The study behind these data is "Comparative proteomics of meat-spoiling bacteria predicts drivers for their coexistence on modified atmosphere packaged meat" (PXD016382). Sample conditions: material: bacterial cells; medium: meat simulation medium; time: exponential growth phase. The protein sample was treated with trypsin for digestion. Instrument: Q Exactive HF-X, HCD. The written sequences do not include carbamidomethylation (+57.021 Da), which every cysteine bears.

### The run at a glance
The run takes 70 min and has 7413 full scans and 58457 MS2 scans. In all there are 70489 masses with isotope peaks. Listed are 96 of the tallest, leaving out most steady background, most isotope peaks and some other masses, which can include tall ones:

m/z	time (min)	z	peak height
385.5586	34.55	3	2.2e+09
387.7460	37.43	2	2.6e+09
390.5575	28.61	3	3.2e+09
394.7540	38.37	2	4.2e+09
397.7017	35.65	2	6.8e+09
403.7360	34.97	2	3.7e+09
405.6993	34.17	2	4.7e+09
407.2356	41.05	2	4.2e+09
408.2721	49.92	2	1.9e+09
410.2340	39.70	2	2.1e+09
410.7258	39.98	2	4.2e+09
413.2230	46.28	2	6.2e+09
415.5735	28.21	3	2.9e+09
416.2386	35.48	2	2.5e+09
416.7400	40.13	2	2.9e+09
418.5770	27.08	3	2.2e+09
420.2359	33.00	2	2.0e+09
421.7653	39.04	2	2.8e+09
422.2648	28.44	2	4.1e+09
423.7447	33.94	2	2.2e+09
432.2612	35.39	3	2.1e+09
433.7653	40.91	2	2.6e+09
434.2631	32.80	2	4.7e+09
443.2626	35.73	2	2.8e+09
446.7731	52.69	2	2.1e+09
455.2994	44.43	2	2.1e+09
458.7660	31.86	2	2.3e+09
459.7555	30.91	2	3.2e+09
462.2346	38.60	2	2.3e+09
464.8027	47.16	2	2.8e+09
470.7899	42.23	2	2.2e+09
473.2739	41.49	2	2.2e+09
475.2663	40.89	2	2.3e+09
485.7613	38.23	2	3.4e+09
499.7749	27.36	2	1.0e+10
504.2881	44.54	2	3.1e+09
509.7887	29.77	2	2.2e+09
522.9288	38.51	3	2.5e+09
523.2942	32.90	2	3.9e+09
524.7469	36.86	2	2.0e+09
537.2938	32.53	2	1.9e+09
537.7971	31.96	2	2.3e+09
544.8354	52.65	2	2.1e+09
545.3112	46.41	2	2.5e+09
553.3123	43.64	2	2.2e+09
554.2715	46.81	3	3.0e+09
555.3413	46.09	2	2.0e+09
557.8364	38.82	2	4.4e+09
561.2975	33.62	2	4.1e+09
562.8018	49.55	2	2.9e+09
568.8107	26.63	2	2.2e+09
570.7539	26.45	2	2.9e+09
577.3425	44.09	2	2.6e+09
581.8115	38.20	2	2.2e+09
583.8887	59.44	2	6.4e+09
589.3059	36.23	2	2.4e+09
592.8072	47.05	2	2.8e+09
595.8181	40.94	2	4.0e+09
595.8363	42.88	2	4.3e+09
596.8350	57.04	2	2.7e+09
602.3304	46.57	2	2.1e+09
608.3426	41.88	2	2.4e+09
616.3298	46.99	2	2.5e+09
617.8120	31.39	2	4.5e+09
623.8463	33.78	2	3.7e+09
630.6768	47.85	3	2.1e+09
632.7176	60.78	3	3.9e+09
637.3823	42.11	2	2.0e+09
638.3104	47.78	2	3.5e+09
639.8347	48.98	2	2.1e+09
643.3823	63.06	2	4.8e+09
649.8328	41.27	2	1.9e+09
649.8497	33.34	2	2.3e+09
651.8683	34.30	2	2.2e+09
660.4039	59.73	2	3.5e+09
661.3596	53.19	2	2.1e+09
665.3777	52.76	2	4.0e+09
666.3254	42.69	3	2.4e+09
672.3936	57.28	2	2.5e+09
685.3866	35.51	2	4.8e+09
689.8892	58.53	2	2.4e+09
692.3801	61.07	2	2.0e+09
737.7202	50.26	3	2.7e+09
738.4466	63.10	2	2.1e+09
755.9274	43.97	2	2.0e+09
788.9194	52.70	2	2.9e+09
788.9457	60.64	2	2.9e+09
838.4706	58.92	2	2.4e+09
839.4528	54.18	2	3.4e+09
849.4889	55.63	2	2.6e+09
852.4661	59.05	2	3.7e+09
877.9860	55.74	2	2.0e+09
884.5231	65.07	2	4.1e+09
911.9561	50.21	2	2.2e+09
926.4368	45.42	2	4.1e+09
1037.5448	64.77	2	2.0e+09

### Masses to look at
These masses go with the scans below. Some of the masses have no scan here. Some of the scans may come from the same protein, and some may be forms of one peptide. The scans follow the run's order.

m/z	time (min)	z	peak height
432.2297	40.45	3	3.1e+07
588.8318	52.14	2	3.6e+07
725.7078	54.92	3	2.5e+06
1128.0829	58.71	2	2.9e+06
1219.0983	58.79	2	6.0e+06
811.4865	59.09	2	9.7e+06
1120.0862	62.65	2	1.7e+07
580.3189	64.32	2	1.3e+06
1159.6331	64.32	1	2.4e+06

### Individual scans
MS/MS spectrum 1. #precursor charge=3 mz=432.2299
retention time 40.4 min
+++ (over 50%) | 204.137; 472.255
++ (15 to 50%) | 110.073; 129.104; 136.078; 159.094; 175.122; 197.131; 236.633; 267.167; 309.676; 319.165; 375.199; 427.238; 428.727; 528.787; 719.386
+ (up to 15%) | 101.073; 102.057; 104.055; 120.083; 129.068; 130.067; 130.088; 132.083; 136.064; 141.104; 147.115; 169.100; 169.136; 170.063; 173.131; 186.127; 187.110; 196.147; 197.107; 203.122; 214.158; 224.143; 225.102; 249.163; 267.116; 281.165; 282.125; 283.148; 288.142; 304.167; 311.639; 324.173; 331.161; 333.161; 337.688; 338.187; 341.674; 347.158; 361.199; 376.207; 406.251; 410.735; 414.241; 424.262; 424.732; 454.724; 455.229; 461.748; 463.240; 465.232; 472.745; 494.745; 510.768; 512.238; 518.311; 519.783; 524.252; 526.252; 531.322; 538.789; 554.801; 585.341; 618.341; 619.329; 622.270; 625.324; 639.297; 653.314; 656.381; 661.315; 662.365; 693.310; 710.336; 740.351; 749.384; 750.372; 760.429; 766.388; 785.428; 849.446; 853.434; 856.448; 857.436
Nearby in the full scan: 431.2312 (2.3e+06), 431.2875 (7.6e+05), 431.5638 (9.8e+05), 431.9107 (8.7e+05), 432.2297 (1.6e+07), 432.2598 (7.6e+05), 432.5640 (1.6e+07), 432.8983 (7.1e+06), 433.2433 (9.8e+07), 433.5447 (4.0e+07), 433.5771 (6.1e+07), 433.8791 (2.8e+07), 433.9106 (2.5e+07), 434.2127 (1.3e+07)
Best candidate: WSVHEAIPAER, 99%
Source protein: GntR family transcriptional regulator (BTBSAS_10168, A0A1D2KX73)
Labelled peaks: 472.255 -> y4+; 236.633 -> y4++; 375.199 -> y3+; 110.073 -> imm(H); 159.094 -> imm(W); 175.122 -> y1+; 710.336 -> b6+; 461.748 -> y8++; 656.381 -> y6+; 785.428 -> y7+; 455.229 -> y4-NH3+; 585.341 -> y5+; 554.801 -> y10++; 639.297 -> b5+; 324.173 -> int SVH; 304.167 -> y2+; 102.057 -> imm(E)

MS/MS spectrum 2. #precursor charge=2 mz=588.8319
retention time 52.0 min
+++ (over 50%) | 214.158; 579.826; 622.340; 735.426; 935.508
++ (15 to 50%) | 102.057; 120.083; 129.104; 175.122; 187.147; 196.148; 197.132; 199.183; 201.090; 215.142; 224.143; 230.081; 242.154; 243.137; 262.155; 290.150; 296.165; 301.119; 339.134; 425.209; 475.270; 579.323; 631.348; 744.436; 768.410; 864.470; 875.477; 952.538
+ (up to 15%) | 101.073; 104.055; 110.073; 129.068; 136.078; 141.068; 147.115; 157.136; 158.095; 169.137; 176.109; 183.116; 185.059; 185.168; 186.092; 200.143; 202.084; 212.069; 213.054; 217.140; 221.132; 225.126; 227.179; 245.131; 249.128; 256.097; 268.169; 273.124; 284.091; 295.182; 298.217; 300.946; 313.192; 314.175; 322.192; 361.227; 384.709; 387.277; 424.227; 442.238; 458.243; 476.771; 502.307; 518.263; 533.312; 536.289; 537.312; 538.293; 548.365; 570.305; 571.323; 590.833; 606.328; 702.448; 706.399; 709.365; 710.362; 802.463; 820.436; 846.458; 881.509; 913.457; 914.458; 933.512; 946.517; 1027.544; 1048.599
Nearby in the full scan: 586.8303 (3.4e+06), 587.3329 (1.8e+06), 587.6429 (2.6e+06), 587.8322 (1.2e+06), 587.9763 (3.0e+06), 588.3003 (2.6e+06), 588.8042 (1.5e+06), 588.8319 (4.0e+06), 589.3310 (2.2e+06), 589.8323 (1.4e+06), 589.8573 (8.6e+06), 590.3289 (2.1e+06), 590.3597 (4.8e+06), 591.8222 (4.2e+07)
Best candidate: QLAELFNVSR, 99%
Source protein: GntR family transcriptional regulator (BTBSAS_10168, A0A1D2KX73)
Labelled peaks: 935.508 -> y8+; 579.826 -> parent-H2O++; 622.340 -> y5+; 735.426 -> y6+; 214.158 -> a2+; 120.083 -> imm(F); 864.470 -> y7+; 201.090 -> int AE; 475.270 -> y4+; 175.122 -> y1+; 224.143 -> b2-H2O+; 215.142 -> int EL-CO; 296.165 -> b3-NH3+; 242.154 -> b2+; 425.209 -> b4-NH3+; 262.155 -> y2+; 243.137 -> int EL; 102.057 -> imm(E); 424.227 -> b4-H2O+; 101.073 -> a1+; 225.126 -> b2-NH3+; 295.182 -> b3-H2O+; 313.192 -> b3+; 361.227 -> y3+; 1048.599 -> y9+; 314.175 -> int LAE; 245.131 -> y2-NH3+; 158.095 -> y1-NH3+; 846.458 -> y7-H2O+; 537.312 -> b5-H2O+; 538.293 -> b5-NH3+; 458.243 -> y4-NH3+; 442.238 -> b4+

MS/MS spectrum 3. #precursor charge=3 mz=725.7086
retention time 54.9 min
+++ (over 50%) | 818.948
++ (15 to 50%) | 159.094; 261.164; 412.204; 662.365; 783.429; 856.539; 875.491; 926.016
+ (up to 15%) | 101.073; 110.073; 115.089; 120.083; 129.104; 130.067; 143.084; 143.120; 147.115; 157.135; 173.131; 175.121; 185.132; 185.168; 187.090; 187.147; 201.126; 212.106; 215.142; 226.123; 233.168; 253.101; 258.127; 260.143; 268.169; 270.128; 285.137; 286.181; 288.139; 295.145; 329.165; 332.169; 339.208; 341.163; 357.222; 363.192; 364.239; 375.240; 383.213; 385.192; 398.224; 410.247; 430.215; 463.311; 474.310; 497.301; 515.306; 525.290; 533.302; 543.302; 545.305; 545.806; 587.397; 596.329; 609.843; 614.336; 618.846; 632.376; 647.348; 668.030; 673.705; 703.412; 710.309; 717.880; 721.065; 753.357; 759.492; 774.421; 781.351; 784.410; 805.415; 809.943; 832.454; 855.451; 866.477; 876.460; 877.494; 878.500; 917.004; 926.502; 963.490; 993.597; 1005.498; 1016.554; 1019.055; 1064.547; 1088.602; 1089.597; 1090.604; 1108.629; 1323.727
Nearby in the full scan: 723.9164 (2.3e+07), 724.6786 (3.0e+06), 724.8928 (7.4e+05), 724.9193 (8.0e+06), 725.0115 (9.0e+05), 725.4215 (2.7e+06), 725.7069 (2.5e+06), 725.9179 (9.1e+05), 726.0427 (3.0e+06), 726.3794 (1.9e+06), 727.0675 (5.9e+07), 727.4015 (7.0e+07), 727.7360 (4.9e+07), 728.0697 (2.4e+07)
Best candidate: FHLTIGDAQQTMEAVAVSEK, 90%
Source protein: GntR family transcriptional regulator (BTBSAS_10168, A0A1D2KX73)
Labelled peaks: 130.067 -> y2-NH3++; 120.083 -> imm(F); 832.454 -> y8+; 533.302 -> y5+; 285.137 -> b2+; 703.412 -> y7+; 363.192 -> y3+; 963.490 -> y9+; 129.104 -> y1-H2O+; 147.115 -> y1+; 101.073 -> imm(Q); 110.073 -> imm(H); 784.410 -> b7+; 1064.547 -> y10+; 855.451 -> b8+; 398.224 -> b3+; 632.376 -> y6+
Probably mixed in: SLMIEASSIEDVR (2+, m/z 725.38): 175.121 -> y1+; 201.126 -> b2+; 332.169 -> b3+; 805.415 -> y7+; 876.460 -> y8+; 1005.498 -> y9+

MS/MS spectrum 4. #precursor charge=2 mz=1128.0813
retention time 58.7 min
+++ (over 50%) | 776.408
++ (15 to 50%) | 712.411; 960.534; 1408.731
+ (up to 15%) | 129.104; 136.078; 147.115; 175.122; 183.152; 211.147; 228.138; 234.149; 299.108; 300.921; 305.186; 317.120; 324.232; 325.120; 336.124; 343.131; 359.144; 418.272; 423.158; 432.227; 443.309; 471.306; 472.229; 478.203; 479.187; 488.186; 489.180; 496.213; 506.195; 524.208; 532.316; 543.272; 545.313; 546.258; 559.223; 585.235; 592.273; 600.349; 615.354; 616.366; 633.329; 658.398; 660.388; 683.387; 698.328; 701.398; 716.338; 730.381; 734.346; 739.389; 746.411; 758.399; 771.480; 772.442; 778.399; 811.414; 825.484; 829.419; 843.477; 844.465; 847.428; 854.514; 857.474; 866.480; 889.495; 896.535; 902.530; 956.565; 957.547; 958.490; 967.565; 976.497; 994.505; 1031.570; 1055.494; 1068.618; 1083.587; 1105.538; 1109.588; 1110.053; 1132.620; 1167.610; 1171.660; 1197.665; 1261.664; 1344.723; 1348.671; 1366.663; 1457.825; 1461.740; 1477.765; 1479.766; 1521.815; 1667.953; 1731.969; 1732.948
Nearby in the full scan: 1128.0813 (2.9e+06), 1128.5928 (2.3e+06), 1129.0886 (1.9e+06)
Best candidate: YGDSTPILFETAAIPM(+15.99)NIASK, 99%
Source protein: GntR family transcriptional regulator (BTBSAS_10168, A0A1D2KX73)
Labelled peaks: 776.408 -> y7+; 712.411 -> y7-CH4SO+; 1408.731 -> y13+; 960.534 -> y9+; 1132.620 -> y11+; 1261.664 -> y12+; 336.124 -> b3+; 889.495 -> y8+; 305.186 -> y3+; 1731.969 -> y16+; 1031.570 -> y10+; 1521.815 -> y14+; 324.232 -> int PIL; 211.147 -> int PI; 524.208 -> b5+; 506.195 -> b5-H2O+; 183.152 -> int PI-CO; 600.349 -> int PILFE; 472.229 -> int IPM(+15.99)N; 136.078 -> imm(Y); 866.480 -> y16++; 734.346 -> b7+; 829.419 -> b8-H2O+; 847.428 -> b8+; 1366.663 -> b13+; 615.354 -> y6-CH4SO+; 994.505 -> b9+; 234.149 -> y2+; 1197.665 -> y12-CH4SO+; 532.316 -> y5+; 1667.953 -> y16-CH4SO+; 716.338 -> b7-H2O+; 1068.618 -> y11-CH4SO+; 758.399 -> y7-H2O+; 701.398 -> int PILFET; 147.115 -> y1+; 896.535 -> y9-CH4SO+; 471.306 -> int PILF; 857.474 -> y16-H2O++; 1479.766 -> b14+; 1457.825 -> y14-CH4SO+; 1461.740 -> b14-H2O+; 967.565 -> y10-CH4SO+; 496.213 -> a5+; 976.497 -> b9-H2O+; 418.272 -> y4+; 359.144 -> int PM(+15.99)N; 1348.671 -> b13-H2O+; 228.138 -> int NI; 423.158 -> b4+; 129.104 -> y1-H2O+; 1105.538 -> b10-H2O+

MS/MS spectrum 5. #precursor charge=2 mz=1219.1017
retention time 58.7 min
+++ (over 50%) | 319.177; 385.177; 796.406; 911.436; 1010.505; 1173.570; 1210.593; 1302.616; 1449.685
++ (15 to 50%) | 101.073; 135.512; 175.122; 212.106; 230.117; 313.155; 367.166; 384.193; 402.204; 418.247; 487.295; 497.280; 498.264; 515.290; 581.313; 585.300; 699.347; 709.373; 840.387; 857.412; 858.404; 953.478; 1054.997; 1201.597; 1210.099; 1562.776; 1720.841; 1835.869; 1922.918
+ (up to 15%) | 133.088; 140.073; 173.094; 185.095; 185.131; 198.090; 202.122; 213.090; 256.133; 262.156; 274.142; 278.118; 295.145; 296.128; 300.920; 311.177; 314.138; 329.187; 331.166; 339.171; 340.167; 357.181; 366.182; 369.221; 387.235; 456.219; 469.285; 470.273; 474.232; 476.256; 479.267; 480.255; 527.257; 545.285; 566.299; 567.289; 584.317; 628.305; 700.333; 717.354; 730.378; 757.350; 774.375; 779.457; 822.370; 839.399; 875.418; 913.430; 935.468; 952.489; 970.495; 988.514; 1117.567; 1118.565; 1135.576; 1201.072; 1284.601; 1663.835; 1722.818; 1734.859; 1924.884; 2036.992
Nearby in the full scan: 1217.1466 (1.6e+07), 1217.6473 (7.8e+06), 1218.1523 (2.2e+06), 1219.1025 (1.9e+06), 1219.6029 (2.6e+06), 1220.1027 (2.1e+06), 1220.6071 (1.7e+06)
Best candidate: QTTALSDGTLFEYVDSQYVGSR, 99%
Source protein: GntR family transcriptional regulator (BTBSAS_10168, A0A1D2KX73)
Labelled peaks: 319.177 -> y3+; 385.177 -> b4-NH3+; 911.436 -> y8+; 1449.685 -> y12+; 796.406 -> y7+; 1173.570 -> y10+; 1210.593 -> parent-NH3++; 1302.616 -> y11+; 1010.505 -> y9+; 402.204 -> b4+; 498.264 -> b5-NH3+; 384.193 -> b4-H2O+; 230.117 -> b2+; 418.247 -> y4+; 581.313 -> y5+; 1210.099 -> parent-H2O++; 1562.776 -> y13+; 1720.841 -> y15+; 497.280 -> b5-H2O+; 1922.918 -> y17+; 515.290 -> b5+; 175.122 -> y1+; 585.300 -> b6-NH3+; 212.106 -> b2-H2O+; 313.155 -> b3-H2O+; 857.412 -> b9-H2O+; 101.073 -> a1+; 699.347 -> b7-H2O+; 1835.869 -> y16+; 487.295 -> a5+; 709.373 -> y6+; 858.404 -> b9-NH3+; 256.133 -> int TTA-H2O; 314.138 -> b3-NH3+; 717.354 -> b7+; 331.166 -> b3+; 970.495 -> b10-H2O+; 584.317 -> b6-H2O+; 1663.835 -> y14+; 262.156 -> y2+; 274.142 -> int TTA; 875.418 -> b9+; 213.090 -> b2-NH3+; 988.514 -> b10+; 202.122 -> a2+; 173.094 -> int TA; 1135.576 -> b11+; 1118.565 -> b11-H2O+ isotope; 774.375 -> b8+; 185.131 -> int AL; 757.350 -> b8-NH3+; 1284.601 -> y11-H2O+; 1117.567 -> b11-H2O+

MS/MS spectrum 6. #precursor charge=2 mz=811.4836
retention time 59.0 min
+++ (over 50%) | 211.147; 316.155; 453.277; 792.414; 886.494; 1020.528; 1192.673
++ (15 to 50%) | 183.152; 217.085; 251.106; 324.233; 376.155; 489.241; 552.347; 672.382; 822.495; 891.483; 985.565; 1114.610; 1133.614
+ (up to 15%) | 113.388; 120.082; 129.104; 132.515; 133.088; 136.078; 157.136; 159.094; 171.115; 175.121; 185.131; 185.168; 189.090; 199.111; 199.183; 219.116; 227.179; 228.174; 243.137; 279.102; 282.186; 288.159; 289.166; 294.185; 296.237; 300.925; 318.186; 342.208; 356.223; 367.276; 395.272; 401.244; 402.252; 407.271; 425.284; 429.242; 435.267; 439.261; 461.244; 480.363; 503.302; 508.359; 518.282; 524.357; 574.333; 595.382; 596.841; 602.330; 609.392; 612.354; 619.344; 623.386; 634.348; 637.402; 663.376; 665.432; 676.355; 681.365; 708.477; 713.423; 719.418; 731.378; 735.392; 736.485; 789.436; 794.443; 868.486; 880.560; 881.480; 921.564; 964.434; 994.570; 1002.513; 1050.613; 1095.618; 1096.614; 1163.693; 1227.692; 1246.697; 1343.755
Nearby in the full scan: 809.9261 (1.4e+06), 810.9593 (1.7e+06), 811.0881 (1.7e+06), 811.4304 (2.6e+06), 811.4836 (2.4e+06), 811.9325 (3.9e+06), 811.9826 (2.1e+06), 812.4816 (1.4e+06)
Best candidate: IAPLLEVPLGTPVM(+15.99)R, 99%
Source protein: GntR family transcriptional regulator (BTBSAS_10168, A0A1D2KX73)
Labelled peaks: 886.494 -> y8+; 822.495 -> y8-CH4SO+; 1114.610 -> y10+; 985.565 -> y9+; 637.402 -> b6+; 282.186 -> b3+; 395.272 -> b4+; 1227.692 -> y11+; 1050.613 -> y10-CH4SO+; 518.282 -> y4+; 175.121 -> y1+; 921.564 -> y9-CH4SO+; 508.359 -> b5+; 719.418 -> y13++; 367.276 -> a4+; 185.131 -> b2+; 1163.693 -> y11-CH4SO+; 676.355 -> y6+; 157.136 -> a2+; 480.363 -> a5+; 868.486 -> y8-H2O+; 612.354 -> y6-CH4SO+; 789.436 -> y7+

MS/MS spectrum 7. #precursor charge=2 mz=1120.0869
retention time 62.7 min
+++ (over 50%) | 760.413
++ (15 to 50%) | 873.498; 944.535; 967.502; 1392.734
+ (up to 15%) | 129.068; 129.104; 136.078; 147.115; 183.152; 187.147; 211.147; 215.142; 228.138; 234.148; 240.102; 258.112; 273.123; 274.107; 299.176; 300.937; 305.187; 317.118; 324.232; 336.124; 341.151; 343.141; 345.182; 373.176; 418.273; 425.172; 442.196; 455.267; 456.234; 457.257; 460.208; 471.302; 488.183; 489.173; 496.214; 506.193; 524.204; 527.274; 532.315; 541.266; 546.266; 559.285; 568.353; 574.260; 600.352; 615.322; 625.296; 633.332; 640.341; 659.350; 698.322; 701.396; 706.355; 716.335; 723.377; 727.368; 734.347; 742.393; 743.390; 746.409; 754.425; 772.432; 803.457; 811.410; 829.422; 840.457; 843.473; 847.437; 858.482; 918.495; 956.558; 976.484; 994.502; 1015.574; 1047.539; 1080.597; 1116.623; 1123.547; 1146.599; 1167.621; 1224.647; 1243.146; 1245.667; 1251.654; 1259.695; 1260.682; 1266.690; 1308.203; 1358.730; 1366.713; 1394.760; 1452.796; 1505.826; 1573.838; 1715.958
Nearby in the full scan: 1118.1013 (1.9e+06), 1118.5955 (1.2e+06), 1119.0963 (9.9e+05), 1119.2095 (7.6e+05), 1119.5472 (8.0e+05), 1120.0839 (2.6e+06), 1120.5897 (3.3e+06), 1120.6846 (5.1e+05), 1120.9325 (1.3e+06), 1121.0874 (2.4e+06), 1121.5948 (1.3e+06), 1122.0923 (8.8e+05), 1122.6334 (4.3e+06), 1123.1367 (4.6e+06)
Against scan 4, the neutral mass is about 15.99 Da lighter. Recurring here: scan 4's b7+, b8+, b9+, y1+, y2+, y3+, y4+ and y5+. Shifted by that mass: scan 4's y7+ to 760.413, y8+ to 873.498, y9+ to 944.535, y10+ to 1015.574, y11+ to 1116.623.
Best candidate: YGDSTPILFETAAIPMNIASK, 99%
Source protein: GntR family transcriptional regulator (BTBSAS_10168, A0A1D2KX73)
Labelled peaks: 760.413 -> y7+; 1392.734 -> y13+; 873.498 -> y8+; 944.535 -> y9+; 1245.667 -> y12+; 1116.623 -> y11+; 1715.958 -> y16+; 336.124 -> b3+; 1015.574 -> y10+; 305.187 -> y3+; 1505.826 -> y14+; 324.232 -> int PIL; 506.193 -> b5-H2O+; 211.147 -> int PI; 183.152 -> int PI-CO; 524.204 -> b5+; 136.078 -> imm(Y); 456.234 -> int IPMN; 734.347 -> b7+; 858.482 -> y16++; 527.274 -> int PMNIA; 847.437 -> b8+; 532.315 -> y5+; 743.390 -> y7-NH3+; 716.335 -> b7-H2O+; 234.148 -> y2+; 829.422 -> b8-H2O+; 701.396 -> int PILFET; 471.302 -> int PILF; 147.115 -> y1+; 373.176 -> int ETAA; 706.355 -> a7+; 994.502 -> b9+; 418.273 -> y4+; 228.138 -> int NI; 299.176 -> int NIA; 496.214 -> a5+; 1123.547 -> b10+; 976.484 -> b9-H2O+; 129.104 -> y1-H2O+

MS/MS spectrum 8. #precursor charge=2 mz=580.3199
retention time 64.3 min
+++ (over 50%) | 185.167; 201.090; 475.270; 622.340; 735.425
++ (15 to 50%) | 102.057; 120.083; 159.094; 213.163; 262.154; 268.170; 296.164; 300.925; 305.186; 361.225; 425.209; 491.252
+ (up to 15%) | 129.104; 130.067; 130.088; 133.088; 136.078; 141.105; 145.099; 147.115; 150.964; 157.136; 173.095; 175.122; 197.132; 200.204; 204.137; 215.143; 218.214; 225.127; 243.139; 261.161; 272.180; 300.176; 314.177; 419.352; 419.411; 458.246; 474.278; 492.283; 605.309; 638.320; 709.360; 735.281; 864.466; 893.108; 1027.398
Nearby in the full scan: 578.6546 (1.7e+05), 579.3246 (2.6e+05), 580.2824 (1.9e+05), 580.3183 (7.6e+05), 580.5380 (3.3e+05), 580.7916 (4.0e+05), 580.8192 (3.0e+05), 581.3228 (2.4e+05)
Relative to scan 2, the neutral mass is about 17.02 Da lighter. The peaks in common include scan 2's y1+, y2+, y3+, y4+, y5+, y6+ and y7+. Moved by the same mass: scan 2's b2+ to 225.127, b3+ to 296.164, b4+ to 425.209.
Best candidate: (-17.03)-QLAELFNVSR, 99%
Source protein: GntR family transcriptional regulator (BTBSAS_10168, A0A1D2KX73)
Labelled peaks: 622.340 -> y5+; 735.425 -> y6+; 201.090 -> int AE; 475.270 -> y4+; 120.083 -> imm(F); 425.209 -> b4+; 296.164 -> b3+; 262.154 -> y2+; 102.057 -> imm(E); 268.170 -> a3+; 361.225 -> y3+; 197.132 -> a2+; 175.122 -> y1+; 173.095 -> int AE-CO; 864.466 -> y7+; 225.127 -> b2+; 314.177 -> int LAE; 215.143 -> int EL-CO; 605.309 -> y5-NH3+; 474.278 -> int LFNV; 458.246 -> y4-NH3+; 243.139 -> int EL

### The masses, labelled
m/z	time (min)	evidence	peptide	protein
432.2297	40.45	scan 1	WSVHEAIPAER	GntR family transcriptional regulator (A0A1D2KX73)
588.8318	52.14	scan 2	QLAELFNVSR	GntR family transcriptional regulator (A0A1D2KX73)
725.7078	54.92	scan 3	FHLTIGDAQQTMEAVAVSEK	GntR family transcriptional regulator (A0A1D2KX73)
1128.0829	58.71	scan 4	YGDSTPILFETAAIPM(+15.99)NIASK	GntR family transcriptional regulator (A0A1D2KX73)
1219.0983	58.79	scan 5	QTTALSDGTLFEYVDSQYVGSR	GntR family transcriptional regulator (A0A1D2KX73)
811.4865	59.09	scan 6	IAPLLEVPLGTPVM(+15.99)R	GntR family transcriptional regulator (A0A1D2KX73)
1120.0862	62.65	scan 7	YGDSTPILFETAAIPMNIASK	GntR family transcriptional regulator (A0A1D2KX73)
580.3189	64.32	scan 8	(-17.03)-QLAELFNVSR	GntR family transcriptional regulator (A0A1D2KX73)
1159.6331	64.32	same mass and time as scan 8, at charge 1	(-17.03)-QLAELFNVSR	GntR family transcriptional regulator (A0A1D2KX73)

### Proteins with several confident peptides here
- Scans 1, 2, 3, 4, 5, 6, 7 and 8: 6 peptides of GntR family transcriptional regulator (BTBSAS_10168, A0A1D2KX73). These scans cover residues 27-47, 135-155, 173-207 and 210-231 of its 241 residues.